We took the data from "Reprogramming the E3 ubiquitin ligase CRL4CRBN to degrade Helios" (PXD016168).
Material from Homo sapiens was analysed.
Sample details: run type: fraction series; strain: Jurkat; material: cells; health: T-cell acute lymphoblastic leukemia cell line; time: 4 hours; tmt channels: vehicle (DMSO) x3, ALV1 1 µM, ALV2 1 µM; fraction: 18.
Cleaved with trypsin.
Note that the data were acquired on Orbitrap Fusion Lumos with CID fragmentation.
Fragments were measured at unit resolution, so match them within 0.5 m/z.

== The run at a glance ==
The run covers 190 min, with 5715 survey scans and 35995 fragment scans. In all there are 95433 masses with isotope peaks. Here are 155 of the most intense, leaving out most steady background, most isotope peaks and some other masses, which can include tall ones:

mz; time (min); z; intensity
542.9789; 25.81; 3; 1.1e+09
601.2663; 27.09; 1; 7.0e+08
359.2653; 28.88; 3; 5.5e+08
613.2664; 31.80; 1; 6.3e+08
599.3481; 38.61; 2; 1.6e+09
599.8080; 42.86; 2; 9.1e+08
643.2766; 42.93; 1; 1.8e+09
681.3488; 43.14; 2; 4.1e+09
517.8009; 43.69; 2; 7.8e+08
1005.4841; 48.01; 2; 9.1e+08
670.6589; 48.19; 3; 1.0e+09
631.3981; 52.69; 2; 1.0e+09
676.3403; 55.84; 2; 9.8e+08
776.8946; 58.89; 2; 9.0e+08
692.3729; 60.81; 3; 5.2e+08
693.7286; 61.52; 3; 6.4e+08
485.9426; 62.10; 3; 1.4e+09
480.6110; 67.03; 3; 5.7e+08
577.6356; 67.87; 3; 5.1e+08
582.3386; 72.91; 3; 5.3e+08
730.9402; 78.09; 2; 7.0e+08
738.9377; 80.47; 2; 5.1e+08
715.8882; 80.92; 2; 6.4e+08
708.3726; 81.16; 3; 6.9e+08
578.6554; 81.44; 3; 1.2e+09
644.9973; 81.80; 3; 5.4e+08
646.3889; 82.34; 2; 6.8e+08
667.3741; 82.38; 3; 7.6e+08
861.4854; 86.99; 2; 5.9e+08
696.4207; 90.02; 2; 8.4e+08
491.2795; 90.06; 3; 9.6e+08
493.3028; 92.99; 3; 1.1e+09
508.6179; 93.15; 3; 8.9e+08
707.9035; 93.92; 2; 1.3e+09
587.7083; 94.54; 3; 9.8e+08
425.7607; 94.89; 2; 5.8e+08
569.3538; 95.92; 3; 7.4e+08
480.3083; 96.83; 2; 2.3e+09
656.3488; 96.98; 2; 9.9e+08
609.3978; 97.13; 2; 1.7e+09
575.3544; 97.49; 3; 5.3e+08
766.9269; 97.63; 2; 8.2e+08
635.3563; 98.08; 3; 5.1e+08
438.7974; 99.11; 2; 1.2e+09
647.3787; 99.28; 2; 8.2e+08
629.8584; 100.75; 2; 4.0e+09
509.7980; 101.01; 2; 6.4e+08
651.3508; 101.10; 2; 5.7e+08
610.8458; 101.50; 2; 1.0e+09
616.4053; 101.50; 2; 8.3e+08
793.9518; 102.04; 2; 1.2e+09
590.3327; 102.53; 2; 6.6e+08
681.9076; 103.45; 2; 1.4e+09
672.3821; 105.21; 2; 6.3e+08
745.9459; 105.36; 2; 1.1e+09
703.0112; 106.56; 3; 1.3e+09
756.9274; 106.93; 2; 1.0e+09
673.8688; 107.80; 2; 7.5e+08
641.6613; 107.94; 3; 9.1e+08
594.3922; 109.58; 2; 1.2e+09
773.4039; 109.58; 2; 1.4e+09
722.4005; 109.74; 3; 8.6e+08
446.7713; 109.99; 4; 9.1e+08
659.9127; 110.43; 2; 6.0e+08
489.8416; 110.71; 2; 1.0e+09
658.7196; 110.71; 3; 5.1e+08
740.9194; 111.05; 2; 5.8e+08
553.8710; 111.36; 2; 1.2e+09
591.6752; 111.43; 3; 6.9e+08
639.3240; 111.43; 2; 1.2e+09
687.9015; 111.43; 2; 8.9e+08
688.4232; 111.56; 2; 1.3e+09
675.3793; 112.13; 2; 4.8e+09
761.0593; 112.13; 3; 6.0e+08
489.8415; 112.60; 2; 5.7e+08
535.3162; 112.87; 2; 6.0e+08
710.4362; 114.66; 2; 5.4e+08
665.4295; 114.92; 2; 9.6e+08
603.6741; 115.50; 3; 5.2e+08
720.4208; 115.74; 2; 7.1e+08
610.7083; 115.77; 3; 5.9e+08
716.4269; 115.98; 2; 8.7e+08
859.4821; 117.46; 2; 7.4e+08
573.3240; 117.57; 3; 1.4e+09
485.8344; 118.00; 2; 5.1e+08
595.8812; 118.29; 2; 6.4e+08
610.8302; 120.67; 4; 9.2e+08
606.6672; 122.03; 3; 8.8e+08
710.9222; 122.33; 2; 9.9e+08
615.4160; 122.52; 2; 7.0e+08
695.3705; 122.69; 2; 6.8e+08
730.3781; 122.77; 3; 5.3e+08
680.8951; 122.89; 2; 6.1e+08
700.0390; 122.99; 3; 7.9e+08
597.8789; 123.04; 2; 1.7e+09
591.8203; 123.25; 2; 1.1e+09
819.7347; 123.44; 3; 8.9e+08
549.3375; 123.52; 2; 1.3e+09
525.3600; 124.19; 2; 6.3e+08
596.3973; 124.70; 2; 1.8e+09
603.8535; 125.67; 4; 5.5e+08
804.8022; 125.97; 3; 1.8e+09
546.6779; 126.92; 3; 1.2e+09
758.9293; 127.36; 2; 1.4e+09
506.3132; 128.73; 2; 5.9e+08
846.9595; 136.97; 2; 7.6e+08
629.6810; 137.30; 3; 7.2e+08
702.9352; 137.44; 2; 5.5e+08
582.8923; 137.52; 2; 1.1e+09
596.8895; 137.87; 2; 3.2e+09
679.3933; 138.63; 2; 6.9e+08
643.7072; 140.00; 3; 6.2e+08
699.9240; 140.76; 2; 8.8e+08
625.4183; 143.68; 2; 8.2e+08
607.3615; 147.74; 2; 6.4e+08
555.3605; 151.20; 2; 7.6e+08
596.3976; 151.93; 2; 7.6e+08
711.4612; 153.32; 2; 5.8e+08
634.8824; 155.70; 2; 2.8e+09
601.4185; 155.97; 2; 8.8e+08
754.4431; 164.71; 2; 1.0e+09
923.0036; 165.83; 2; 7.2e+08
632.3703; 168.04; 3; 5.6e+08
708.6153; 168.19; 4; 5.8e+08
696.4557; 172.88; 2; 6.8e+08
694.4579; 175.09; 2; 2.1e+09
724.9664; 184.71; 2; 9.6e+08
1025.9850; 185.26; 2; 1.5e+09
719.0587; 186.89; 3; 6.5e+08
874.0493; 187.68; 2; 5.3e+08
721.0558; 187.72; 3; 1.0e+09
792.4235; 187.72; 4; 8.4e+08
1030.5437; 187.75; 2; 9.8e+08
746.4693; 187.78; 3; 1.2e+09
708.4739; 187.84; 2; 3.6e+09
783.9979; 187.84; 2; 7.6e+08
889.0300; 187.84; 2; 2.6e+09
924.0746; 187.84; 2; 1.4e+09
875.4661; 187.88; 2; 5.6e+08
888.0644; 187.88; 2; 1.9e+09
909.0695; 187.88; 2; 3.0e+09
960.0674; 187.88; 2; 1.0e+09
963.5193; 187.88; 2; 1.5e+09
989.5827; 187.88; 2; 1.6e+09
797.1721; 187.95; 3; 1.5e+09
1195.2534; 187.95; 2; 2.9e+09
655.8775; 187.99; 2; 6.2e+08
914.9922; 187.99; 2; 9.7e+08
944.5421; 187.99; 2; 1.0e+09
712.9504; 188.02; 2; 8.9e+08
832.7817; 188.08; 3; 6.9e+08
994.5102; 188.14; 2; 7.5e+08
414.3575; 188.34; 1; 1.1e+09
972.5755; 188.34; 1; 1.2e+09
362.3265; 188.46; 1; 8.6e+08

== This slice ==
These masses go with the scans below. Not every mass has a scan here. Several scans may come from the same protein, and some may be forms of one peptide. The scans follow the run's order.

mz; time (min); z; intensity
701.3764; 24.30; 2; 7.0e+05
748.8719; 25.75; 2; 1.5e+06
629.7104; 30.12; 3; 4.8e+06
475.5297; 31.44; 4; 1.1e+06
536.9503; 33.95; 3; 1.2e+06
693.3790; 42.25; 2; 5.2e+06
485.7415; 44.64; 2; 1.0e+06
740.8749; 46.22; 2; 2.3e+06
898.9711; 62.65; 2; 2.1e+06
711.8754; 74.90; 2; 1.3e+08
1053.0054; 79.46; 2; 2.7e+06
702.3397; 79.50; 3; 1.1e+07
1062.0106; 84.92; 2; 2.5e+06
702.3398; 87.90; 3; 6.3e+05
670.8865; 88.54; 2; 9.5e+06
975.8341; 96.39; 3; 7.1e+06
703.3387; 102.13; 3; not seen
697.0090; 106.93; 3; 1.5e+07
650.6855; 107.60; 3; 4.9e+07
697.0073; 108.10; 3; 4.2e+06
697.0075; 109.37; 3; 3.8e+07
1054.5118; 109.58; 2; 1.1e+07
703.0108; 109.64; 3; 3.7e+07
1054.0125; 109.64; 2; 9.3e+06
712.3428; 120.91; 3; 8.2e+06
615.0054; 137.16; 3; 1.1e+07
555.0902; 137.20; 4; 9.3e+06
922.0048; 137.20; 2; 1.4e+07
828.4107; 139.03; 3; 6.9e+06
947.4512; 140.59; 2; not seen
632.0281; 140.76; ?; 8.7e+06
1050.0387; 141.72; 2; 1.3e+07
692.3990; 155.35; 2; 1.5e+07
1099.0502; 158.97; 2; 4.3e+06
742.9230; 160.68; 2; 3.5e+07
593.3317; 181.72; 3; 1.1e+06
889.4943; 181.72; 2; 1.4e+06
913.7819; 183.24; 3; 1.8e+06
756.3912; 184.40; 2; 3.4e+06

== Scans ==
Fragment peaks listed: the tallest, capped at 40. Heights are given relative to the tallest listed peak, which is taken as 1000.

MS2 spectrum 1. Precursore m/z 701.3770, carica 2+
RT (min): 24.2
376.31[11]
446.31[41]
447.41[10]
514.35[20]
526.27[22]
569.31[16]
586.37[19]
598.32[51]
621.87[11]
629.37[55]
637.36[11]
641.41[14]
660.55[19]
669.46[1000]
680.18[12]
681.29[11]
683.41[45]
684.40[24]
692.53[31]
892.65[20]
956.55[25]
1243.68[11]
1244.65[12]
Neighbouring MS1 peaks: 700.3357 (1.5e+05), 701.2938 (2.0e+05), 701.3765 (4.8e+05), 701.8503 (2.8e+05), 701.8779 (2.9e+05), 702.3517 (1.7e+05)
Suggested sequence: [TMT6plex]-TDM[Oxidation]QYAAK[TMT6plex] - high, 90%
Source protein: DnaJ homolog subfamily B member 14 (DNAJB14, Q8TBM8)
Peak labels: 376.31 [y1], 956.55 [y6], 446.31 [b2], 692.53 [p-H2O++]

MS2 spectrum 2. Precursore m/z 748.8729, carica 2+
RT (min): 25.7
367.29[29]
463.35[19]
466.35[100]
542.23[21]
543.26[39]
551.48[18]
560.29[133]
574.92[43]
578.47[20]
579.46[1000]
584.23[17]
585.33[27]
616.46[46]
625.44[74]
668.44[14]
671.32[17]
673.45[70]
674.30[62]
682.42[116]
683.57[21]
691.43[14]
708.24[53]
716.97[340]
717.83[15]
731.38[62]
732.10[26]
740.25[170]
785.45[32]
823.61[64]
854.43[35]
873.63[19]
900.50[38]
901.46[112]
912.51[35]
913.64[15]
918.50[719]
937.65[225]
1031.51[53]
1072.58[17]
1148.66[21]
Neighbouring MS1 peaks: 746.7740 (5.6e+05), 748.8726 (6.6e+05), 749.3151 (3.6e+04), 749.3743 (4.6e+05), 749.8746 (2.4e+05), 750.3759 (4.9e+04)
Suggested sequence: [TMT6plex]-HVIPM[Oxidation]NPNTND - very high, 99%
Source protein: Plastin-2 (LCP1, P13796)
Peak labels: 560.29 [y5], 918.50 [y8], 1031.51 [y9], 367.29 [b1], 466.35 [b2], 579.46 [b3], 823.61 [b5], 937.65 [b6], 1148.66 [b8], 574.92 [b8++], 625.44 [b9++], 682.42 [b10++], 542.23 [y5-H2O], 543.26 [y5-NH3], 900.50 [y8-H2O], 901.46 [y8-NH3], 551.48 [a3], 740.25 [p-H2O++]

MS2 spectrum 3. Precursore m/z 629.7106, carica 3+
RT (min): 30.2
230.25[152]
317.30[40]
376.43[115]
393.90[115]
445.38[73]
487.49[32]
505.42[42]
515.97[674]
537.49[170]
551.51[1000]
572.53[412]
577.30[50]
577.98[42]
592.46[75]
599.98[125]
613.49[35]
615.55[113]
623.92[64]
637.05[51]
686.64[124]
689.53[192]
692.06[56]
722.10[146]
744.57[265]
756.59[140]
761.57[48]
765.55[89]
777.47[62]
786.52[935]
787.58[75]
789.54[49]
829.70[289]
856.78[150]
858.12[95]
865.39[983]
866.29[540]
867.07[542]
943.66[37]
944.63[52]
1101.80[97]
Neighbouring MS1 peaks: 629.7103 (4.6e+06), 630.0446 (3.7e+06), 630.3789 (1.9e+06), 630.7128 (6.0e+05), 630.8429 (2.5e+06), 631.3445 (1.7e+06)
Suggested sequence: [TMT6plex]-SQAVEK[TMT6plex]PPSEK[TMT6plex] - very high, 99%
Source protein: Centromere protein V (CENPV, Q7Z7K6)
Peak labels: 376.43 [y1], 505.42 [y2], 592.46 [y3], 689.53 [y4], 786.52 [y5], 393.90 [y5++], 572.53 [y6++], 637.05 [y7++], 686.64 [y8++], 722.10 [y9++], 317.30 [b1], 445.38 [b2], 615.55 [b4], 744.57 [b5], 1101.80 [b6], 551.51 [b6++], 599.98 [b7++], 692.06 [b9++], 756.59 [b10++], 487.49 [y2-H2O], 623.92 [p-H2O+++], 787.58 [y5 13C]

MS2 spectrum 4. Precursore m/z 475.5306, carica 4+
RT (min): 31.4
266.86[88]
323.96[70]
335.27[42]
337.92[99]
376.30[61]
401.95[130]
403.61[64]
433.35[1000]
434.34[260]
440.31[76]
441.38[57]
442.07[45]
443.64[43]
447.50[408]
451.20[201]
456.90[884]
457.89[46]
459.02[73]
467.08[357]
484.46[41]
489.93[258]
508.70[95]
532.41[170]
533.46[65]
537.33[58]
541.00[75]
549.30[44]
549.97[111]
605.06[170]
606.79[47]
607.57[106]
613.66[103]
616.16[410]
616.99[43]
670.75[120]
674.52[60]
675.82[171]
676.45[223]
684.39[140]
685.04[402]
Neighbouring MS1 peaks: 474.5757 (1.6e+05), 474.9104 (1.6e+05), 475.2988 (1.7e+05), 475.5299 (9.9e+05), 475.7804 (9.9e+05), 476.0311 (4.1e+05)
Suggested sequence: [TMT6plex]-PLPHQNVTNHVGK[TMT6plex] - very high, 99%
Source protein: Wings apart-like protein homolog (WAPL, Q7Z5K2)
Peak labels: 376.30 [y1], 433.35 [y2], 532.41 [y3], 266.86 [y3++], 335.27 [y4++], 549.30 [y8++], 613.66 [y9++], 440.31 [b2], 537.33 [b3], 674.52 [b4], 337.92 [b4++], 401.95 [b5++], 459.02 [b6++], 616.16 [b9++], 684.39 [b10++], 456.90 [b10+++], 489.93 [b11+++], 508.70 [b7++ or b12+++], 434.34 [y2 13C], 533.46 [y3 13C]

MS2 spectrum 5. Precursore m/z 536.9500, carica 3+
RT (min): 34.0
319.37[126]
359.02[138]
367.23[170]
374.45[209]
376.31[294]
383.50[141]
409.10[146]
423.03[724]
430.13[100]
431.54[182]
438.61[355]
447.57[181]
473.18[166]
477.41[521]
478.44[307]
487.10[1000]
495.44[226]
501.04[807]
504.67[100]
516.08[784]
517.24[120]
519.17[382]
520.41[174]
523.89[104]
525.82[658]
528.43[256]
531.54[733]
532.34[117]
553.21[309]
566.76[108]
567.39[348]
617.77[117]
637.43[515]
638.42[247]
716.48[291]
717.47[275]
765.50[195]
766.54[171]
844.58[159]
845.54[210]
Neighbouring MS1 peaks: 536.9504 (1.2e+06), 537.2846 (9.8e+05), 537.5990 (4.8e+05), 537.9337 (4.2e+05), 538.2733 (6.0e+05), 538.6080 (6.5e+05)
Suggested sequence: [TMT6plex]-HWYQQC[Carbamidomethyl]TK[TMT6plex] - very high, 99%
Source protein: 2'-5'-oligoadenylate synthase 3 (OAS3, Q9Y6K5)
Peak labels: 376.31 [y1], 477.41 [y2], 637.43 [y3], 319.37 [y3++], 765.50 [y4], 383.50 [y4++], 447.57 [y5++], 367.23 [b1], 716.48 [b3], 359.02 [b3++], 844.58 [b4], 423.03 [b4++], 487.10 [b5++], 566.76 [b6++], 374.45 [y4-H2O++], 638.42 [y3 13C]

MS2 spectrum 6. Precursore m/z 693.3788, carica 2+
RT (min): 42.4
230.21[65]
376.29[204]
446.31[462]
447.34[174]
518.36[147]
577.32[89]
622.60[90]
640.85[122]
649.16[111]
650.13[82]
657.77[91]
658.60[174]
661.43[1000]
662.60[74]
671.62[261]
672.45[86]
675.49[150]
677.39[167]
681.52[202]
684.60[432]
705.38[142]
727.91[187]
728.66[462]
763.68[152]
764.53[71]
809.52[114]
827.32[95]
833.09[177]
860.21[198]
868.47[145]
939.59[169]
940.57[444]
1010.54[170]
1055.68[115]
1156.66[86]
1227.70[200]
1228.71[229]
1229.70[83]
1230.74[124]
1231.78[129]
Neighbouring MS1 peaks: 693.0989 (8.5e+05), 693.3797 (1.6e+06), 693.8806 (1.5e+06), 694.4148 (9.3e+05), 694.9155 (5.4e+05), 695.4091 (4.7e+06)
Against scan 1, the neutral mass is about 16.00 Da lighter. The peaks in common include that scan's b2 and y1. Shifted by that mass: scan 1's y6 to 940.57.
Suggested sequence: [TMT6plex]-TDMQYAAK[TMT6plex] - very high, 99%
Source protein: DnaJ homolog subfamily B member 14 (DNAJB14, Q8TBM8)
Peak labels: 376.29 [y1], 447.34 [y2], 518.36 [y3], 681.52 [y4], 809.52 [y5], 940.57 [y6], 1055.68 [y7], 446.31 [b2], 577.32 [b3], 705.38 [b4], 868.47 [b5], 939.59 [b6], 1010.54 [b7], 677.39 [a4], 684.60 [p-H2O++]

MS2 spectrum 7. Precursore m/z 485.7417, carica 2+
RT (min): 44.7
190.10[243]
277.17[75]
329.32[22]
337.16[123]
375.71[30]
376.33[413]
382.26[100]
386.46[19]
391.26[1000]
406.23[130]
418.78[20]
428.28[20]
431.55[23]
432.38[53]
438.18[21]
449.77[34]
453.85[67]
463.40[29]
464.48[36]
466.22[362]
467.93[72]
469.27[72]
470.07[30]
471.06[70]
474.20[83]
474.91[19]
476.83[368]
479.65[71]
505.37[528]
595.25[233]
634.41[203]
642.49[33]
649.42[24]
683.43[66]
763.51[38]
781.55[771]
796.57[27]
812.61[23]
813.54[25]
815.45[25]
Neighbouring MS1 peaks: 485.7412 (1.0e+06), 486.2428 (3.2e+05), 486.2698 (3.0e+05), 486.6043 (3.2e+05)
Suggested sequence: not identified

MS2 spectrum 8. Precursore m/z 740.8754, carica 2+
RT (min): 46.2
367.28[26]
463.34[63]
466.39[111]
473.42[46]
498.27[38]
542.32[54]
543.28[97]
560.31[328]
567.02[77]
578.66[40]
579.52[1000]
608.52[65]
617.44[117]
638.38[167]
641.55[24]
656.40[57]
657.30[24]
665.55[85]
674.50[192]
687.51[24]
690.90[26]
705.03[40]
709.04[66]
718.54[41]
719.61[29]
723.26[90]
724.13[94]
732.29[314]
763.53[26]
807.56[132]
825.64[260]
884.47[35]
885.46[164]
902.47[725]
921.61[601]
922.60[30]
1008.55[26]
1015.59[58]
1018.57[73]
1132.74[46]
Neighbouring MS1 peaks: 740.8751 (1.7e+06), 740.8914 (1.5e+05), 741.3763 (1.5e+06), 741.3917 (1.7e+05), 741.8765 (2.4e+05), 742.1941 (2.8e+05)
Relative to scan 2, the neutral mass is about 15.99 Da lighter. Shared peaks include that scan's b1, b2, b3 and y5. Moved by the same mass, divided by the ion's charge: scan 2's b5 to 807.56, b6 to 921.61, b8 to 1132.74, b9++ to 617.44, y8 to 902.47.
Suggested sequence: [TMT6plex]-HVIPMNPNTND - very high, 99%
Source protein: Plastin-2 (LCP1, P13796)
Peak labels: 463.34 [y4], 560.31 [y5], 902.47 [y8], 1015.59 [y9], 367.28 [b1], 466.39 [b2], 579.52 [b3], 807.56 [b5], 921.61 [b6], 1018.57 [b7], 1132.74 [b8], 617.44 [b9++], 542.32 [y5-H2O], 543.28 [y5-NH3], 656.40 [y6-H2O], 884.47 [y8-H2O], 885.46 [y8-NH3], 665.55 [b10-H2O++], 674.50 [y6 or b10++], 732.29 [p-H2O++], 922.60 [b6 13C]

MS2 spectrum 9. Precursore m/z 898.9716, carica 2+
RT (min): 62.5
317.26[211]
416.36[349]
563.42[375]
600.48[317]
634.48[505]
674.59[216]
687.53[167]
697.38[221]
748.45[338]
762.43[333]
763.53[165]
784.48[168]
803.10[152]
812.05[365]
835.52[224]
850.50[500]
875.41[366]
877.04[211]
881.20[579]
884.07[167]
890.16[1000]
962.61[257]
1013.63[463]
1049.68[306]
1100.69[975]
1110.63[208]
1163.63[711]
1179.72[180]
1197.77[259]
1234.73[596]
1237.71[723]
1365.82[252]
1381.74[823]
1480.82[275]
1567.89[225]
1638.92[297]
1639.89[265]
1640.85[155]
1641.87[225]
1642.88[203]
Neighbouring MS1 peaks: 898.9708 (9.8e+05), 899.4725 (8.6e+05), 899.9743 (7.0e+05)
Suggested sequence: [TMT6plex]-SVFANSSTSSPALGSR - very high, 99%
Source protein: ATPase PAAT (PAAT, Q9H8K7)
Peak labels: 600.48 [y6], 687.53 [y7], 875.41 [y9], 962.61 [y10], 1049.68 [y11], 1163.63 [y12], 1234.73 [y13], 1381.74 [y14], 1480.82 [y15], 317.26 [b1], 416.36 [b2], 563.42 [b3], 634.48 [b4], 748.45 [b5], 835.52 [b6], 1110.63 [b9], 1197.77 [b10], 1365.82 [b12], 1179.72 [b10-H2O], 890.16 [p-H2O++]

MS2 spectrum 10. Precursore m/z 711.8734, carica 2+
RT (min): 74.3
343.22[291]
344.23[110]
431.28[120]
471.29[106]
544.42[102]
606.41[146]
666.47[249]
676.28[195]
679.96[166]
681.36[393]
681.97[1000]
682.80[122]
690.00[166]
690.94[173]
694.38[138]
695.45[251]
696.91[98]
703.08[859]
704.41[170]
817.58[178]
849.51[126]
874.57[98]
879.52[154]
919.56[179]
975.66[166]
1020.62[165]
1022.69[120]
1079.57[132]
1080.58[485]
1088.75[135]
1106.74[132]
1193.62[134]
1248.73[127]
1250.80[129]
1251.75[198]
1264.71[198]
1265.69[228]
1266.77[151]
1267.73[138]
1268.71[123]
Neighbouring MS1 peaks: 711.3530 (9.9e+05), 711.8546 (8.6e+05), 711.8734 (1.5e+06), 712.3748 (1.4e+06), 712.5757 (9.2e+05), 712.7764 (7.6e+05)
Suggested sequence: [TMT6plex]-SNLC[Carbamidomethyl]LGTLC[Carbamidomethyl]R - very high, 99%
Source protein: Coiled-coil domain-containing protein 34 (CCDC34, Q96HJ3)
Peak labels: 606.41 [y5], 879.52 [y7], 1106.74 [y9], 544.42 [b3], 704.41 [b4], 817.58 [b5], 874.57 [b6], 975.66 [b7], 1088.75 [b8], 1248.73 [b9], 431.28 [b2 or y3-NH3], 703.08 [p-H2O++]

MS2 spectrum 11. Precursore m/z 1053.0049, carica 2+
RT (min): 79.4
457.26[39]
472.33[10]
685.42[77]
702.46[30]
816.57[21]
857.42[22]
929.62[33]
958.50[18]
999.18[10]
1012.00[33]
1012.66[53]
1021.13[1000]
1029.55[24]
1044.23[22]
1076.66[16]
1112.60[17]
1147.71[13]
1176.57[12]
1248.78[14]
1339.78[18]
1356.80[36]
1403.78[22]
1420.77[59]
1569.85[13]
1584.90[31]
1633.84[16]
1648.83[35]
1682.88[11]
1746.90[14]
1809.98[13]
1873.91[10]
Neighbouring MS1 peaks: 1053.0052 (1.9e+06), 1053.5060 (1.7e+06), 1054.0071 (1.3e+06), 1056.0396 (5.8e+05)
Suggested sequence: [TMT6plex]-EITENLM[Oxidation]ATGDLDQD[Dehydrated]GR - high, 85%; another sequence or form - very low, 15%
Source protein: Plastin-2 (LCP1, P13796)
Peak labels: 457.26 [y4], 685.42 [y6], 857.42 [y8], 1029.55 [y10], 1633.84 [y15], 1746.90 [y16], 702.46 [b4], 816.57 [b5], 929.62 [b6], 1076.66 [b7], 1147.71 [b8], 1248.78 [b9], 1420.77 [b11], 1648.83 [b13], 1873.91 [b15], 1012.66 [y10-NH3], 1044.23 [p-H2O++]

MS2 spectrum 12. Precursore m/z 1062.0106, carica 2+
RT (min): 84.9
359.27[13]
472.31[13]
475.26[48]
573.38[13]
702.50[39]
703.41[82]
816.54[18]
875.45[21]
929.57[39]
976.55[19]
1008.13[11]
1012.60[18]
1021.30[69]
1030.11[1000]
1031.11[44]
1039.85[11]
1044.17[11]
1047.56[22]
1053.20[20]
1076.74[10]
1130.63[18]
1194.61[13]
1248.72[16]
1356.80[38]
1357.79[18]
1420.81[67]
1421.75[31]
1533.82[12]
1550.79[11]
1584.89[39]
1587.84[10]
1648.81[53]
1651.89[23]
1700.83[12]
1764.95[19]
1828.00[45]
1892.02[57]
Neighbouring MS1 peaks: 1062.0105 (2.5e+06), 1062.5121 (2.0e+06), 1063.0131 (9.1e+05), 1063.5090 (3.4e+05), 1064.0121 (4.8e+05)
Against scan 11, the neutral mass is about 18.01 Da heavier. Recurring here: that scan's b4, b5, b6, b9, b11 and b13. Moved by the same mass: scan 11's b15 to 1892.02, y4 to 475.26, y6 to 703.41, y8 to 875.45, y10 to 1047.56.
Suggested sequence: [TMT6plex]-EITENLM[Oxidation]ATGDLDQDGR - very high, 99%
Source protein: Plastin-2 (LCP1, P13796)
Peak labels: 475.26 [y4], 703.41 [y6], 875.45 [y8], 1047.56 [y10], 1651.89 [y15], 359.27 [b1], 702.50 [b4], 816.54 [b5], 929.57 [b6], 1248.72 [b9], 1420.81 [b11], 1648.81 [b13], 1892.02 [b15], 1130.63 [b8-NH3], 1053.20 [p-H2O++]

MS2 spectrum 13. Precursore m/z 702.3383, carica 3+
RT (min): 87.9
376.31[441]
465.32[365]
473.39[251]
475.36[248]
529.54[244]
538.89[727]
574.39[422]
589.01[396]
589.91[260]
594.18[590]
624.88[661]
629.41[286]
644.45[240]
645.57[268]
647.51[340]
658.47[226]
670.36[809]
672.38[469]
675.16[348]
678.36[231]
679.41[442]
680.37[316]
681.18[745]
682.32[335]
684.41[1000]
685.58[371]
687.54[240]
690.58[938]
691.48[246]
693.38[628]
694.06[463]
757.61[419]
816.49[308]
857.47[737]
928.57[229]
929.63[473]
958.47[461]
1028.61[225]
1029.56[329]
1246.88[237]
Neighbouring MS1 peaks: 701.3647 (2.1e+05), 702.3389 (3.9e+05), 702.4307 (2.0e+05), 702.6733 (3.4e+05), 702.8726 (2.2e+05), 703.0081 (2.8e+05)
Suggested sequence: [TMT6plex]-EITENLM[Oxidation]ATGDLD[Dehydrated]QDGR - very low, 20%; [TMT6plex]-EITENLM[Oxidation]ATGD[Dehydrated]LDQDGR - very low, 15%; another sequence or form - moderate, 65%
The doubt is over which residue is modified.
Source protein: Plastin-2 (LCP1, P13796), if the peptide is right
Peak labels, taking the likeliest candidate: 475.36 [y4], 857.47 [y8], 958.47 [y9], 1029.56 [y10], 589.01 [y11++], 645.57 [y12++], 816.49 [b5], 929.63 [b6], 574.39 [b8++], 624.88 [b9++], 684.41 [b4-H2O], 644.45 [b10-H2O++], 928.57 [b15-H2O++], 685.58 [b4-H2O 13C]

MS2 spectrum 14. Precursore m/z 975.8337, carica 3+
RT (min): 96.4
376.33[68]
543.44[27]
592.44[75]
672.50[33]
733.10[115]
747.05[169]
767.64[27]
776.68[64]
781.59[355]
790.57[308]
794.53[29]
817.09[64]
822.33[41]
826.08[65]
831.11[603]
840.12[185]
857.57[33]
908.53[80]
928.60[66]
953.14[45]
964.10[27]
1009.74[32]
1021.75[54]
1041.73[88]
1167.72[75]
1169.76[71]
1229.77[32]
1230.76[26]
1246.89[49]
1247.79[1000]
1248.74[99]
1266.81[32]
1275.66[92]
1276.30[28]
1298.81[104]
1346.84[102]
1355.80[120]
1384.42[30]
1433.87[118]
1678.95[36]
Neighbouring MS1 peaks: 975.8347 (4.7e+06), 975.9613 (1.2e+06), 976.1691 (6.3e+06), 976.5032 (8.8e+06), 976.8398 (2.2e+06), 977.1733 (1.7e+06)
Suggested sequence: [TMT6plex]-ALEEANALQEGHSVPEINSDTDK[TMT6plex] - very high, 99%
Source protein: Serine/threonine-protein kinase 17A (STK17A, Q9UEE5)
Peak labels: 376.33 [y1], 592.44 [y3], 794.53 [y5], 908.53 [y6], 1021.75 [y7], 1247.79 [y9], 1346.84 [y10], 1433.87 [y11], 543.44 [b3], 672.50 [b4], 857.57 [b6], 928.60 [b7], 1041.73 [b8], 1169.76 [b9], 1298.81 [b10], 1355.80 [b11], 747.05 [b12++], 790.57 [b13++], 1678.95 [b14], 840.12 [b14++], 953.14 [b16++], 1009.74 [b17++], 1167.72 [b20++], 1275.66 [b22++], 1229.77 [y9-H2O], 781.59 [b13-H2O++], 831.11 [b14-H2O++], 1266.81 [b22-H2O++], 1248.74 [y9 13C]

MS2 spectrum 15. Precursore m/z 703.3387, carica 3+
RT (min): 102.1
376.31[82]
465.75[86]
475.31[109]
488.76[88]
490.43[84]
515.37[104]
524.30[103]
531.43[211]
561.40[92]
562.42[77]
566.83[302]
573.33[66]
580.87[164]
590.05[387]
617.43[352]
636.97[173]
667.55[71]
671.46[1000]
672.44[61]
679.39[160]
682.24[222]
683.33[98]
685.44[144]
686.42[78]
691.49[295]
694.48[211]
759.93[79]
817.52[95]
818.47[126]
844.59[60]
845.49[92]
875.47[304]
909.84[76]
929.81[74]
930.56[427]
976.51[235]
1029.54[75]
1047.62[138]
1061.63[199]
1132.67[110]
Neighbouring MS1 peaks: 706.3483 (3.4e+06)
Suggested sequence: [TMT6plex]-EITEN[Deamidated]LMATGDLDQDGR - high, 95%
Source protein: Plastin-2 (LCP1, P13796)
Peak labels: 475.31 [y4], 818.47 [y7], 976.51 [y9], 488.76 [y9++], 1047.62 [y10], 524.30 [y10++], 590.05 [y11++], 817.52 [b5], 930.56 [b6], 1061.63 [b7], 531.43 [b7++], 1132.67 [b8], 566.83 [b8++], 617.43 [b9++], 685.44 [y6-H2O], 1029.54 [y10-H2O], 515.37 [y10-H2O++], 580.87 [y11-H2O++], 636.97 [b10-H2O++], 694.48 [b11-H2O++], 875.47 [y8 or y16++]

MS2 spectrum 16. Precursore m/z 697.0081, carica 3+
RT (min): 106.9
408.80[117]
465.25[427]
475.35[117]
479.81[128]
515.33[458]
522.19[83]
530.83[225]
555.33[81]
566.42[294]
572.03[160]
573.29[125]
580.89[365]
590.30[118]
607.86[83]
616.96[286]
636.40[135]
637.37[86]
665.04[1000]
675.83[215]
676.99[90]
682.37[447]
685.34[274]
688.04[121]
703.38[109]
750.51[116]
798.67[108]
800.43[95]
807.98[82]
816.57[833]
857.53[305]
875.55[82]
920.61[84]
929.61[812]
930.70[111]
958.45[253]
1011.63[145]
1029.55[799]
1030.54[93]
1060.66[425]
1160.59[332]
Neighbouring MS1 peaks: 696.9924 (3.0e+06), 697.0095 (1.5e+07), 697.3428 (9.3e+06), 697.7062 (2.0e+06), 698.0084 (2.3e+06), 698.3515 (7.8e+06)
Suggested sequence: [TMT6plex]-EITENLMAT[Dehydrated]GDLDQDGR - low, 40%; [TMT6plex]-EITENLMATGD[Dehydrated]LDQDGR - very low, 30%; [TMT6plex]-EITENLMATGDLD[Dehydrated]QDGR - very low, 10%; another sequence or form - very low, 20%
The doubt is over which residue is modified.
Source protein: Plastin-2 (LCP1, P13796)
Peak labels, taking the likeliest candidate: 475.35 [y4], 590.30 [y5], 703.38 [y6], 875.55 [y8], 958.45 [y9], 479.81 [y9++], 1029.55 [y10], 515.33 [y10++], 1160.59 [y11], 580.89 [y11++], 816.57 [b5], 408.80 [b5++], 1060.66 [b7], 566.42 [b8++], 607.86 [b9++], 636.40 [b10++], 807.98 [b13++], 555.33 [b3-H2O], 920.61 [b15-H2O++], 573.29 [y5-NH3 or b3], 800.43 [y7-H2O or y15-H2O++], 929.61 [b6 or b15++], 1030.54 [y10 13C]

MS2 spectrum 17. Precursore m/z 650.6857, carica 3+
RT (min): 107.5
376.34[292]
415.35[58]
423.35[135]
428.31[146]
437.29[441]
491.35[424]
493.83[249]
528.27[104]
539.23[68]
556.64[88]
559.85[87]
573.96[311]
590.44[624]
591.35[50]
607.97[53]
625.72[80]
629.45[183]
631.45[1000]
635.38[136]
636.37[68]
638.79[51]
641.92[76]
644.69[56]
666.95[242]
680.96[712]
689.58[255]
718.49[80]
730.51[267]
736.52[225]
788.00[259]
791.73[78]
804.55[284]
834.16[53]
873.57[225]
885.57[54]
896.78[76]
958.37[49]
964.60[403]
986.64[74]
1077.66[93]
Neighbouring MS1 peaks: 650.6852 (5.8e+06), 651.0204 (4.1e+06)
Suggested sequence: [TMT6plex]-ELYTHLC[Carbamidomethyl]DVVDK[TMT6plex] - very high, 99%
Source protein: Zinc finger ZZ-type and EF-hand domain-containing protein 1 (ZZEF1, O43149)
Peak labels: 376.34 [y1], 491.35 [y2], 590.44 [y3], 689.58 [y4], 804.55 [y5], 964.60 [y6], 1077.66 [y7], 539.23 [y7++], 607.97 [y8++], 635.38 [b3], 736.52 [b4], 873.57 [b5], 437.29 [b5++], 986.64 [b6], 573.96 [b7++], 631.45 [b8++], 680.96 [b9++], 730.51 [b10++], 718.49 [b4-H2O], 493.83 [b6++ or y10+++], 591.35 [y3 13C], 636.37 [b3 13C]

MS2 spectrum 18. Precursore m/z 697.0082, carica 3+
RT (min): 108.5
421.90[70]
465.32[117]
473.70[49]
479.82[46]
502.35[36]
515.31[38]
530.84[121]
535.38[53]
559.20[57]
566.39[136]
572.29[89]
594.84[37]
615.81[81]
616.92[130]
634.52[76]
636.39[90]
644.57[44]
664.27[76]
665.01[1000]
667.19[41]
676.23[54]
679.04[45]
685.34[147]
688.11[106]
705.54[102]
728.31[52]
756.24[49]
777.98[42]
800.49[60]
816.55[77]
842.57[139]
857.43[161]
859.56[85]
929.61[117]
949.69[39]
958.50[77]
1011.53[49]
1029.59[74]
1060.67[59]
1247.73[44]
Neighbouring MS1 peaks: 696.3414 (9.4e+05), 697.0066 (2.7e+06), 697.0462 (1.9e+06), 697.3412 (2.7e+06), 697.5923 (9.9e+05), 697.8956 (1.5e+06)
Suggested sequence: [TMT6plex]-EITENLMATGDLD[Dehydrated]QDGR - low, 45%; [TMT6plex]-EITENLMATGDLDQD[Dehydrated]GR - low, 40%; another sequence or form - very low, 15%
The doubt is over which residue is modified.
Source protein: Plastin-2 (LCP1, P13796)
Peak labels, taking the likeliest candidate: 572.29 [y5], 685.34 [y6], 857.43 [y8], 958.50 [y9], 479.82 [y9++], 1029.59 [y10], 515.31 [y10++], 816.55 [b5], 929.61 [b6], 465.32 [b6++], 1060.67 [b7], 530.84 [b7++], 566.39 [b8++], 616.92 [b9++], 1011.53 [y10-H2O], 636.39 [b10-H2O++]

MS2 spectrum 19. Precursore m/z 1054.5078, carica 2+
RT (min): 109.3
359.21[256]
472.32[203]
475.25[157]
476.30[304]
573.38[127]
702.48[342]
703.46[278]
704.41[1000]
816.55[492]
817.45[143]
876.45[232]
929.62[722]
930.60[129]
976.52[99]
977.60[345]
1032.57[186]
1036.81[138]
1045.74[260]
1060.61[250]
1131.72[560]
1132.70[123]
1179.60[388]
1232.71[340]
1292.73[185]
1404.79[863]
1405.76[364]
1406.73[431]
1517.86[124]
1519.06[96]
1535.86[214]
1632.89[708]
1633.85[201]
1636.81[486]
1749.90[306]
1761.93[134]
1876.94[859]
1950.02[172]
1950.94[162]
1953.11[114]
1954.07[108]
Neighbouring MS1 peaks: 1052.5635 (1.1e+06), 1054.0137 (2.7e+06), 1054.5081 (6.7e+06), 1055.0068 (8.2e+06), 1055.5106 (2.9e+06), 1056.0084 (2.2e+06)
Compared with scan 12, the neutral mass is about 15.01 Da lighter. The peaks in common include scan 12's b1, b4, b5 and b6. Moved by the same mass: scan 12's b15 to 1876.94, y15 to 1636.81.
Suggested sequence: [TMT6plex]-EITENLMATGDLDQ[Deamidated]DGR - moderate, 80%; another sequence or form - very low, 20%
Source protein: Plastin-2 (LCP1, P13796), if the peptide is right
Peak labels: 476.30 [y4], 704.41 [y6], 876.45 [y8], 977.60 [y9], 1179.60 [y11], 1292.73 [y12], 1406.73 [y13], 1535.86 [y14], 1636.81 [y15], 1749.90 [y16], 359.21 [b1], 472.32 [b2], 573.38 [b3], 702.48 [b4], 816.55 [b5], 929.62 [b6], 1060.61 [b7], 1131.72 [b8], 1232.71 [b9], 1404.79 [b11], 1517.86 [b12], 1632.89 [b13], 1761.93 [b14], 1876.94 [b15], 1032.57 [a7], 1045.74 [p-H2O++], 817.45 [b5 13C], 930.60 [b6 13C], 1132.70 [b8 13C], 1405.76 [b11 13C], 1519.06 [b12 13C], 1633.85 [b13 13C]

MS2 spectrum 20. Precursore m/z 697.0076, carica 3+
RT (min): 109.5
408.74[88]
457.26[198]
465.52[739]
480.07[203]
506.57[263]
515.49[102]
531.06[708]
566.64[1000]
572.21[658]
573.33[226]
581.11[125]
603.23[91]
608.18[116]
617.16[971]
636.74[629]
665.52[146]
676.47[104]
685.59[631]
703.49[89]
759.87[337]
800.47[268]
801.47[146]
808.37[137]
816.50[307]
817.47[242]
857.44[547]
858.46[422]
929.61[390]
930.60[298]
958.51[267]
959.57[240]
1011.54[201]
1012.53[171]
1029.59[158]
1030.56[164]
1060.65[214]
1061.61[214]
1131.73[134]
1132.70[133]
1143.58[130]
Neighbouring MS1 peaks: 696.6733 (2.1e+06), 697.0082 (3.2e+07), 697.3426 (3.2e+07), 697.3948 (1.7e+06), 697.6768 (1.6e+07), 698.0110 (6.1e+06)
Relative to scan 11, the neutral mass is about 15.99 Da lighter. Recurring here: scan 11's b5, y4, y8 and y10. Shifted by that mass: that scan's b7 to 1060.65, b8 to 1131.73.
Suggested sequence: [TMT6plex]-EITENLMATGDLDQD[Dehydrated]GR - low, 50%; [TMT6plex]-EITENLMATGDLD[Dehydrated]QDGR - very low, 35%; another sequence or form - very low, 15%
The doubt is over which residue is modified.
Source protein: Plastin-2 (LCP1, P13796)
Peak labels, taking the likeliest candidate: 457.26 [y4], 572.21 [y5], 800.47 [y7], 857.44 [y8], 958.51 [y9], 480.07 [y9++], 1029.59 [y10], 515.49 [y10++], 581.11 [y11++], 816.50 [b5], 465.52 [b6++], 1060.65 [b7], 1131.73 [b8], 566.64 [b8++], 617.16 [b9++], 759.87 [b12++], 1011.54 [y10-H2O], 1143.58 [y11-NH3], 685.59 [y6 or y13-H2O++], 929.61 [b6 or b15++], 801.47 [y7 13C]

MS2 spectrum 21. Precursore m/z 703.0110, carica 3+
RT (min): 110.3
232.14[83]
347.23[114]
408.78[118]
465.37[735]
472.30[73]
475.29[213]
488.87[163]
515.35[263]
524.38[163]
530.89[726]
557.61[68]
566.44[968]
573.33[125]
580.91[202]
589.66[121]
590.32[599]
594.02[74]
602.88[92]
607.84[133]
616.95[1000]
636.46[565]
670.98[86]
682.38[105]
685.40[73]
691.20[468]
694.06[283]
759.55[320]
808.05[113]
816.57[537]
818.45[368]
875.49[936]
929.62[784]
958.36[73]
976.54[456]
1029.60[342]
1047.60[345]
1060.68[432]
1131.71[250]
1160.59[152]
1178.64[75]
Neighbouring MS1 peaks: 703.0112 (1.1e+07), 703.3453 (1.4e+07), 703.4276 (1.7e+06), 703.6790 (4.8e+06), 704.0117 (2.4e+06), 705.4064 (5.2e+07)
Relative to scan 15, the neutral mass is about 0.98 Da lighter. The peaks in common include scan 15's b9++, y4, y7, y9, y9++, y10, y10++ and y11++.
Suggested sequence: [TMT6plex]-EITENLMATGDLDQDGR - very high, 99%
Source protein: Plastin-2 (LCP1, P13796)
Peak labels: 232.14 [y2], 347.23 [y3], 475.29 [y4], 590.32 [y5], 818.45 [y7], 875.49 [y8], 976.54 [y9], 488.87 [y9++], 1047.60 [y10], 524.38 [y10++], 1178.64 [y11], 589.66 [y11++], 472.30 [b2], 816.57 [b5], 408.78 [b5++], 929.62 [b6], 465.37 [b6++], 1060.68 [b7], 530.89 [b7++], 1131.71 [b8], 566.44 [b8++], 616.95 [b9++], 759.55 [b12++], 685.40 [y6-H2O], 515.35 [y10-H2O++], 1160.59 [y11-H2O], 580.91 [y11-H2O++], 557.61 [b8-H2O++], 607.84 [b9-H2O++], 636.46 [b10-H2O++], 694.06 [b11-H2O++], 808.05 [b13-H2O++], 573.33 [y5-NH3 or b3]

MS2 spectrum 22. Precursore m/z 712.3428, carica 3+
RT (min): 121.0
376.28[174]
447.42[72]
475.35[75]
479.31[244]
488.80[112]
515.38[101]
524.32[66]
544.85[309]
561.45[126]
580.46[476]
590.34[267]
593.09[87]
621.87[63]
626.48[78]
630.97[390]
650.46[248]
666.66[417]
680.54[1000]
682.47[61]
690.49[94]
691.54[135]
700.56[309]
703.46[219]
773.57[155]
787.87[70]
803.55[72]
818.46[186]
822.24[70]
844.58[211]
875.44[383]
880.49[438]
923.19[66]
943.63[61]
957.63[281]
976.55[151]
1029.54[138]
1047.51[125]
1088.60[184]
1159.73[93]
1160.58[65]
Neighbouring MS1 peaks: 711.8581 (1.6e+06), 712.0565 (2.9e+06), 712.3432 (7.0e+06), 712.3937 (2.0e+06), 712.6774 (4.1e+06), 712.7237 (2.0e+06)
Relative to scan 21, this peptide measures about 28.00 Da heavier. The peaks in common include scan 21's y4, y5, y7, y8, y9, y9++, y10 and y10++. Moved by the same mass, divided by the ion's charge: that scan's b5 to 844.58, b6 to 957.63, b6++ to 479.31, b7 to 1088.60, b7++ to 544.85.
Suggested sequence: [TMT6plex]-EIT[Formyl]ENLMATGDLDQDGR - high, 85%; another sequence or form - very low, 15%
Source protein: Plastin-2 (LCP1, P13796)
Peak labels: 475.35 [y4], 590.34 [y5], 703.46 [y6], 818.46 [y7], 875.44 [y8], 976.55 [y9], 488.80 [y9++], 1047.51 [y10], 524.32 [y10++], 844.58 [b5], 957.63 [b6], 479.31 [b6++], 1088.60 [b7], 544.85 [b7++], 1159.73 [b8], 580.46 [b8++], 630.97 [b9++], 773.57 [b12++], 1029.54 [y10-H2O], 515.38 [y10-H2O++], 621.87 [b9-H2O++], 650.46 [b10-H2O++], 943.63 [b15-H2O++]

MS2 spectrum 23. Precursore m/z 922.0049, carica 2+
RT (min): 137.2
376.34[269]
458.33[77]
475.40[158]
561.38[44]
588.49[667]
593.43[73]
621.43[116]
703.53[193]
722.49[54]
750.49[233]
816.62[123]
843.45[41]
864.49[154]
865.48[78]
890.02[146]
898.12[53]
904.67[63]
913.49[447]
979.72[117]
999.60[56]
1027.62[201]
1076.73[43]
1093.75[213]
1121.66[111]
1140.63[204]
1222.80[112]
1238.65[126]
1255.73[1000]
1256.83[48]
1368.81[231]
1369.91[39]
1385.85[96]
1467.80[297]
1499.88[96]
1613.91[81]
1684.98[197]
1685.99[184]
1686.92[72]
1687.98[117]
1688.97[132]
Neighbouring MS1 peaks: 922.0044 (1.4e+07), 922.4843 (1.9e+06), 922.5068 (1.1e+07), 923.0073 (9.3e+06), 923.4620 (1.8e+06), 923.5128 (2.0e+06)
Suggested sequence: [TMT6plex]-NNYENYIDIVK[TMT6plex] - very high, 99%
Source protein: Polynucleotide 5'-hydroxyl-kinase NOL9 (NOL9, Q5SY16)
Peak labels: 376.34 [y1], 475.40 [y2], 588.49 [y3], 703.53 [y4], 816.62 [y5], 979.72 [y6], 1093.75 [y7], 1222.80 [y8], 1385.85 [y9], 1499.88 [y10], 458.33 [b2], 621.43 [b3], 750.49 [b4], 864.49 [b5], 1027.62 [b6], 1140.63 [b7], 1255.73 [b8], 1467.80 [b10], 1076.73 [y7-NH3], 1238.65 [b8-NH3], 593.43 [a3], 722.49 [a4], 999.60 [a6], 1368.81 [b9 or y9-NH3], 913.49 [p-H2O++], 865.48 [b5 13C], 1256.83 [b8 13C]

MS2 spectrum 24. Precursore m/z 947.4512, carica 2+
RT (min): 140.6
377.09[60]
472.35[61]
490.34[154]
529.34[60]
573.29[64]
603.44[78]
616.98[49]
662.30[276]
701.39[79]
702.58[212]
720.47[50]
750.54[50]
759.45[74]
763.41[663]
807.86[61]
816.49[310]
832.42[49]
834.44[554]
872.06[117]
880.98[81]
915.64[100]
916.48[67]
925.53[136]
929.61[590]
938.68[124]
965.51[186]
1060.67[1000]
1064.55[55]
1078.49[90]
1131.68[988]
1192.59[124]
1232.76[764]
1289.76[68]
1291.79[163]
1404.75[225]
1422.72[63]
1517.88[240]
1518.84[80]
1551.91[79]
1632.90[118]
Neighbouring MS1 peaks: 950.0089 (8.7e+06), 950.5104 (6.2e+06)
Compared with scan 21, the neutral mass is about 213.12 Da lighter. The peaks in common include that scan's b2, b5, b6, b7 and b8. Shifted by that mass: scan 21's y5 to 377.09 (y3 here), y8 to 662.30 (y6 here), y9 to 763.41 (y7 here), y10 to 834.44 (y8 here), y11 to 965.51 (y9 here).
Suggested sequence: [TMT6plex]-EITENLMATGDLDQD - very high, 99%
Source protein: Plastin-2 (LCP1, P13796)
Peak labels: 377.09 [y3], 490.34 [y4], 662.30 [y6], 763.41 [y7], 834.44 [y8], 965.51 [y9], 1078.49 [y10], 1192.59 [y11], 1422.72 [y13], 472.35 [b2], 573.29 [b3], 702.58 [b4], 816.49 [b5], 929.61 [b6], 1060.67 [b7], 1131.68 [b8], 1232.76 [b9], 1289.76 [b10], 1404.75 [b11], 1517.88 [b12], 1632.90 [b13], 938.68 [p-H2O++]

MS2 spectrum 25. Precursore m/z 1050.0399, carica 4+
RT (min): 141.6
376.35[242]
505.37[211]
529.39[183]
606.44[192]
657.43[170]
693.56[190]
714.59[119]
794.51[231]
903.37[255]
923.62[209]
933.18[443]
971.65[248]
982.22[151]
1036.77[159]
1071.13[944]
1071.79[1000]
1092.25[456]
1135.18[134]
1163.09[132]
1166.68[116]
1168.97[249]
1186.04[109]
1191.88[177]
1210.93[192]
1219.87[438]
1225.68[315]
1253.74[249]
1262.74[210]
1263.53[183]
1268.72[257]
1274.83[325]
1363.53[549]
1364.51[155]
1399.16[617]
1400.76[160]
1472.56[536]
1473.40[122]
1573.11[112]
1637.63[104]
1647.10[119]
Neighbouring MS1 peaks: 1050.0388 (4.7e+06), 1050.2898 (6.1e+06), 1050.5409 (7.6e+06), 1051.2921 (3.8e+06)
Suggested sequence: [TMT6plex]-ISVPNC[Carbamidomethyl]APAASSLDGNK[TMT6plex]PAESSLAFSNEETSTEK[TMT6plex] as its M+1 isotope - high, 95%
Source protein: A-kinase anchor protein 13 (AKAP13, Q12802)
Peak labels: 376.35 [y1], 505.37 [y2], 606.44 [y3], 693.56 [y4], 794.51 [y5], 923.62 [y6], 1166.68 [y8], 1253.74 [y9], 1400.76 [y10], 529.39 [b3], 971.65 [b7], 1071.13 [b17++], 1219.87 [b20++], 1363.53 [b23++], 1399.16 [b24++], 1472.56 [b25++], 1573.11 [b27++], 1637.63 [b28++], 1210.93 [b20-H2O++ or b10]

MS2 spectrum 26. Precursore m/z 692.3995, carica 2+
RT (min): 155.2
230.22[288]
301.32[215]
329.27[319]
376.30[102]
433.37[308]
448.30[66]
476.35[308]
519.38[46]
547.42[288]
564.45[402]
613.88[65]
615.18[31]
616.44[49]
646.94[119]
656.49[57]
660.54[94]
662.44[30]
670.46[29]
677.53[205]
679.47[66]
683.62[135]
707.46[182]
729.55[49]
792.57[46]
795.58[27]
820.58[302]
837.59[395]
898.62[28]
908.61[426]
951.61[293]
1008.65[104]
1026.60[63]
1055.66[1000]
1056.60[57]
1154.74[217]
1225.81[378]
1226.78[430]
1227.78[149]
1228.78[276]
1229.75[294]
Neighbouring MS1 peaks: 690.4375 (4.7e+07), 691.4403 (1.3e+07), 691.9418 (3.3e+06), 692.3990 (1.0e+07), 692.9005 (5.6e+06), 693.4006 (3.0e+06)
Suggested sequence: [TMT6plex]-VFAC[Carbamidomethyl]LMGK[TMT6plex] - very high, 99%
Source protein: Plastin-2 (LCP1, P13796) (or a close relative)
Peak labels: 376.30 [y1], 433.37 [y2], 564.45 [y3], 677.53 [y4], 837.59 [y5], 908.61 [y6], 1055.66 [y7], 329.27 [b1], 476.35 [b2], 547.42 [b3], 707.46 [b4], 820.58 [b5], 951.61 [b6], 1008.65 [b7], 660.54 [y4-NH3], 301.32 [a1], 448.30 [a2], 519.38 [a3], 679.47 [a4], 792.57 [a5], 683.62 [p-H2O++], 1056.60 [y7 13C]

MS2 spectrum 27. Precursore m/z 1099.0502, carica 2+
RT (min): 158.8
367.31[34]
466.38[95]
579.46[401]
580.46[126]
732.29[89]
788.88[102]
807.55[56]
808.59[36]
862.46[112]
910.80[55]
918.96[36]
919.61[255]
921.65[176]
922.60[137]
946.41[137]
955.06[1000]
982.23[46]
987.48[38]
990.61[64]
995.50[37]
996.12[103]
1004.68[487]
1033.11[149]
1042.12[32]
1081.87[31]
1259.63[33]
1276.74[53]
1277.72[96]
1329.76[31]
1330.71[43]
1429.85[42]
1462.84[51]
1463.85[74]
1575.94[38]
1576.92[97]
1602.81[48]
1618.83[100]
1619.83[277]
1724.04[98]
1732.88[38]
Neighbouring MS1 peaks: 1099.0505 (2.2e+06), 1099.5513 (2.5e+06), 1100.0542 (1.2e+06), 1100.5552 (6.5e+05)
Relative to scan 8, the neutral mass is about 716.35 Da heavier. The peaks in common include scan 8's b1, b2, b3, b5 and b6. Moved by the same mass: scan 8's y5 to 1276.74 (y12 here), y8 to 1618.83 (y15 here).
Suggested sequence: [TMT6plex]-HVIPMNPNTNDLFNAVGD - high, 90%
Source protein: Plastin-2 (LCP1, P13796)
Peak labels: 1276.74 [y12], 1618.83 [y15], 367.31 [b1], 466.38 [b2], 579.46 [b3], 807.55 [b5], 921.65 [b6], 1462.84 [b11], 732.29 [b11++], 1575.94 [b12], 1259.63 [y12-NH3], 1329.76 [b10-H2O], 1330.71 [b10-NH3], 990.61 [a7], 580.46 [b3 13C], 808.59 [b5 13C]

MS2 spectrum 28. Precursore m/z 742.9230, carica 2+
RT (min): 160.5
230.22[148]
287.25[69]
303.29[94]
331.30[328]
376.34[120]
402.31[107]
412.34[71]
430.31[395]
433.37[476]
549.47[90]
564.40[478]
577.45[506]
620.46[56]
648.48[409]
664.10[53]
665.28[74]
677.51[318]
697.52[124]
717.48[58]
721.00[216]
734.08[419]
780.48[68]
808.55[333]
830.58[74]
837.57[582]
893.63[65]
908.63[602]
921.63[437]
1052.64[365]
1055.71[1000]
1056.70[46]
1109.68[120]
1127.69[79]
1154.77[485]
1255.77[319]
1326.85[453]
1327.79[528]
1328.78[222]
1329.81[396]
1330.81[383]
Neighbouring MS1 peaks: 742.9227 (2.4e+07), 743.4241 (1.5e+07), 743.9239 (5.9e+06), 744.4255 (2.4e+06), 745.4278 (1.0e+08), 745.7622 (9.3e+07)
Compared with scan 26, this peptide measures about 101.05 Da heavier. The peaks in common include scan 26's y1, y2, y3, y4, y5, y6 and y7. Moved by the same mass: that scan's b1 to 430.31 (b2 here), b2 to 577.45 (b3 here), b3 to 648.48 (b4 here), b4 to 808.55 (b5 here), b5 to 921.63 (b6 here).
Suggested sequence: [TMT6plex]-TVFAC[Carbamidomethyl]LMGK[TMT6plex] - very high, 99%
Source protein: Plastin-2 (LCP1, P13796) (or a close relative)
Peak labels: 376.34 [y1], 433.37 [y2], 564.40 [y3], 677.51 [y4], 837.57 [y5], 908.63 [y6], 1055.71 [y7], 1154.77 [y8], 331.30 [b1], 430.31 [b2], 577.45 [b3], 648.48 [b4], 808.55 [b5], 921.63 [b6], 1052.64 [b7], 1109.68 [b8], 412.34 [b2-H2O], 303.29 [a1], 402.31 [a2], 549.47 [a3], 620.46 [a4], 780.48 [a5], 893.63 [a6], 734.08 [p-H2O++], 1056.70 [y7 13C]

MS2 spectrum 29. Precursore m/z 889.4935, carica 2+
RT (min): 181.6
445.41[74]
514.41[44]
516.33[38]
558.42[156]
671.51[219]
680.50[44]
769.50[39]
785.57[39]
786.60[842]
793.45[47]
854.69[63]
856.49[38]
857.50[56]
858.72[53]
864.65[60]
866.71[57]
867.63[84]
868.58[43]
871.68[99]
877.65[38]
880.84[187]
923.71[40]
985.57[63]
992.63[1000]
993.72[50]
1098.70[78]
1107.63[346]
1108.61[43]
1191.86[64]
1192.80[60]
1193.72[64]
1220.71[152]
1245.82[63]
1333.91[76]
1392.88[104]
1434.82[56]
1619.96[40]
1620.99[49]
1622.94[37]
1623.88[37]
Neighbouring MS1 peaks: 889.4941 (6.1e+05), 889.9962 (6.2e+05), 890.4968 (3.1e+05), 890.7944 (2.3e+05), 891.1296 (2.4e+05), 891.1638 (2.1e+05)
Suggested sequence: [TMT6plex]-NTLLN[Deamidated]GAAIFFPNR - very high, 99%
Source protein: Zinc finger ZZ-type and EF-hand domain-containing protein 1 (ZZEF1, O43149)
Peak labels: 680.50 [y5], 793.45 [y6], 864.65 [y7], 992.63 [y9], 1107.63 [y10], 1220.71 [y11], 1333.91 [y12], 1434.82 [y13], 445.41 [b2], 558.42 [b3], 671.51 [b4], 786.60 [b5], 985.57 [b8], 1098.70 [b9], 1245.82 [b10], 1392.88 [b11], 516.33 [y4-NH3], 769.50 [b5-NH3], 880.84 [p-H2O++], 993.72 [y9 13C], 1108.61 [y10 13C]

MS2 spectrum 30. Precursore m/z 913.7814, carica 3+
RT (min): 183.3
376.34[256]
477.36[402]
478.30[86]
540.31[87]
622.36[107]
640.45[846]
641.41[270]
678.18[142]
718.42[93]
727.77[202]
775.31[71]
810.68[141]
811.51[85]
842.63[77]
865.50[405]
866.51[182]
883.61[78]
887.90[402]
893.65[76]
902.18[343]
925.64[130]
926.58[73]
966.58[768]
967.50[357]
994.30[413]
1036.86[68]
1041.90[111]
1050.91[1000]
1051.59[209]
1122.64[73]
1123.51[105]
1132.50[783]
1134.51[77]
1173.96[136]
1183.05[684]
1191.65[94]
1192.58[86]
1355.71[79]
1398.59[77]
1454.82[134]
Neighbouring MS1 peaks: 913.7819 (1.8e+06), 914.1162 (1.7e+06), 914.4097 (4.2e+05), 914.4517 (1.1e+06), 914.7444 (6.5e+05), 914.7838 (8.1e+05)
Suggested sequence: [TMT6plex]-YM[Oxidation]PDLTPQYVDDMDGLYTK[TMT6plex] - very high, 99%
Source protein: Polynucleotide 5'-hydroxyl-kinase NOL9 (NOL9, Q5SY16)
Peak labels: 376.34 [y1], 477.36 [y2], 640.45 [y3], 810.68 [y5], 925.64 [y6], 775.31 [y11++], 887.90 [y13++], 540.31 [b2], 865.50 [b5], 966.58 [b6], 1191.65 [b8], 678.18 [b9++], 727.77 [b10++], 842.63 [b12++], 1050.91 [b16++], 1132.50 [b17++], 622.36 [y3-H2O], 718.42 [b10-H2O++], 994.30 [b15++ or y15++], 1173.96 [y18++ or b18-H2O++], 478.30 [y2 13C], 641.41 [y3 13C], 811.51 [y5 13C], 866.51 [b5 13C], 926.58 [y6 13C], 967.50 [b6 13C], 1192.58 [b8 13C]

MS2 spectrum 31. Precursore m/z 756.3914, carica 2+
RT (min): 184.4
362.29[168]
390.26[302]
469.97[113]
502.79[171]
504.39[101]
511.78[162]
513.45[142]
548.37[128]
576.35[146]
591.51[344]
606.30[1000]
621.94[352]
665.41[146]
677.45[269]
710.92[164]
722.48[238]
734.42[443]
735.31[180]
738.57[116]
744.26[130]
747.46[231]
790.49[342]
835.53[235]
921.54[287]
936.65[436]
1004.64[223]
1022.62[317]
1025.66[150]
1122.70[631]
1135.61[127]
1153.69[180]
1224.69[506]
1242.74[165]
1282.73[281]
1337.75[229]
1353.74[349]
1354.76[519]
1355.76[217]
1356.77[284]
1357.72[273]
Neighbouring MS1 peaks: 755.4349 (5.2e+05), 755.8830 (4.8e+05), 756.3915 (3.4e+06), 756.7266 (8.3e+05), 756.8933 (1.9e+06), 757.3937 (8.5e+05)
Suggested sequence: [TMT6plex]-C[Carbamidomethyl]WTLMTMAIR - very high, 99%
Source protein: DNA primase small subunit (PRIM1, P49642)
Peak labels: 591.51 [y5], 722.48 [y6], 835.53 [y7], 936.65 [y8], 1122.70 [y9], 390.26 [b1], 576.35 [b2], 677.45 [b3], 790.49 [b4], 921.54 [b5], 1022.62 [b6], 1153.69 [b7], 1224.69 [b8], 1337.75 [b9], 1004.64 [b6-H2O], 1135.61 [b7-H2O], 362.29 [a1], 548.37 [a2], 747.46 [p-H2O++]

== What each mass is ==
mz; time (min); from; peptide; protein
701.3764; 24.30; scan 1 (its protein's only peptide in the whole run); [TMT6plex]-TDM[Oxidation]QYAAK[TMT6plex]; DNAJB14 (rests on one peptide)
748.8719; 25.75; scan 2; [TMT6plex]-HVIPM[Oxidation]NPNTND; LCP1
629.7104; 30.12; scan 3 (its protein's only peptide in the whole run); [TMT6plex]-SQAVEK[TMT6plex]PPSEK[TMT6plex]; CENPV (rests on one peptide)
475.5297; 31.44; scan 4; [TMT6plex]-PLPHQNVTNHVGK[TMT6plex]; WAPL
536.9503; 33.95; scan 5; [TMT6plex]-HWYQQC[Carbamidomethyl]TK[TMT6plex]; OAS3
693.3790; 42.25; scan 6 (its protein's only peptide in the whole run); [TMT6plex]-TDMQYAAK[TMT6plex]; DNAJB14 (rests on one peptide)
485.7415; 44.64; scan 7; unknown; -
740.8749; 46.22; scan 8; [TMT6plex]-HVIPMNPNTND; LCP1
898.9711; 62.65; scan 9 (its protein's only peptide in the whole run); [TMT6plex]-SVFANSSTSSPALGSR; PAAT (rests on one peptide)
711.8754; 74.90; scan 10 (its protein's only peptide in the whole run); [TMT6plex]-SNLC[Carbamidomethyl]LGTLC[Carbamidomethyl]R; CCDC34 (rests on one peptide)
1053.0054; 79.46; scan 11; [TMT6plex]-EITENLM[Oxidation]ATGDLDQD[Dehydrated]GR; LCP1
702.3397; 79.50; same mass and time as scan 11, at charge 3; [TMT6plex]-EITENLM[Oxidation]ATGDLDQD[Dehydrated]GR; LCP1
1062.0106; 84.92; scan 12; [TMT6plex]-EITENLM[Oxidation]ATGDLDQDGR; LCP1
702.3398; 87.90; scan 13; [TMT6plex]-EITENLM[Oxidation]ATGDLD[Dehydrated]QDGR (only a guess); LCP1, if the peptide is right
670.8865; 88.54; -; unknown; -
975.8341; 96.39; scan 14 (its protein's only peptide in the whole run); [TMT6plex]-ALEEANALQEGHSVPEINSDTDK[TMT6plex]; STK17A (rests on one peptide)
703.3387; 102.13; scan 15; [TMT6plex]-EITEN[Deamidated]LMATGDLDQDGR; LCP1
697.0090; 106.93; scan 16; [TMT6plex]-EITENLMAT[Dehydrated]GDLDQDGR (site uncertain); LCP1
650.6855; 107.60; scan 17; [TMT6plex]-ELYTHLC[Carbamidomethyl]DVVDK[TMT6plex]; ZZEF1
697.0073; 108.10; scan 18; [TMT6plex]-EITENLMATGDLD[Dehydrated]QDGR (site uncertain); LCP1
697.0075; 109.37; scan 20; [TMT6plex]-EITENLMATGDLDQD[Dehydrated]GR (site uncertain); LCP1
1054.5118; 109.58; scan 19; [TMT6plex]-EITENLMATGDLDQ[Deamidated]DGR (uncertain); LCP1, if the peptide is right
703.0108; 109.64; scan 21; [TMT6plex]-EITENLMATGDLDQDGR; LCP1
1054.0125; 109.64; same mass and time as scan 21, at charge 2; [TMT6plex]-EITENLMATGDLDQDGR; LCP1
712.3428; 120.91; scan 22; [TMT6plex]-EIT[Formyl]ENLMATGDLDQDGR; LCP1
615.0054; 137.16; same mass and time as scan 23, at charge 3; [TMT6plex]-NNYENYIDIVK[TMT6plex]; NOL9
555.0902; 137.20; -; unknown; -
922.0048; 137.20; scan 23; [TMT6plex]-NNYENYIDIVK[TMT6plex]; NOL9
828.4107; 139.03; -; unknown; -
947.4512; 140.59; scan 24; [TMT6plex]-EITENLMATGDLDQD; LCP1
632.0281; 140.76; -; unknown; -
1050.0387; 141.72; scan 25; [TMT6plex]-ISVPNC[Carbamidomethyl]APAASSLDGNK[TMT6plex]PAESSLAFSNEETSTEK[TMT6plex] as its M+1 isotope; AKAP13
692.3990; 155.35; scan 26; [TMT6plex]-VFAC[Carbamidomethyl]LMGK[TMT6plex]; LCP1 (or a close relative)
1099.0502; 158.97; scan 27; [TMT6plex]-HVIPMNPNTNDLFNAVGD; LCP1
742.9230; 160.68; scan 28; [TMT6plex]-TVFAC[Carbamidomethyl]LMGK[TMT6plex]; LCP1 (or a close relative)
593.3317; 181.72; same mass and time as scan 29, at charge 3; [TMT6plex]-NTLLN[Deamidated]GAAIFFPNR; ZZEF1
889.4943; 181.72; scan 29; [TMT6plex]-NTLLN[Deamidated]GAAIFFPNR; ZZEF1
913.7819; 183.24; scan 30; [TMT6plex]-YM[Oxidation]PDLTPQYVDDMDGLYTK[TMT6plex]; NOL9
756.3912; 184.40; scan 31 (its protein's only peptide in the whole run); [TMT6plex]-C[Carbamidomethyl]WTLMTMAIR; PRIM1 (rests on one peptide)

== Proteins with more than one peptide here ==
- Scans 2, 8, 11, 12, 15, 16, 18, 20, 21, 22, 24, 26, 27 and 28: 6 peptides of Plastin-2 (LCP1, P13796). These scans cover residues 52-68, 142-159 and 614-622 of its 627 residues. 2 of the peptides could also come from a close relative. Scans 13 and 19 may belong here too.
- Scans 17 and 29: 2 peptides of Zinc finger ZZ-type and EF-hand domain-containing protein 1 (ZZEF1, O43149). These scans cover residues 830-841 and 858-871 of its 2961 residues.
- Scans 23 and 30: 2 peptides of Polynucleotide 5'-hydroxyl-kinase NOL9 (NOL9, Q5SY16). These scans cover residues 381-391 and 441-459 of its 702 residues.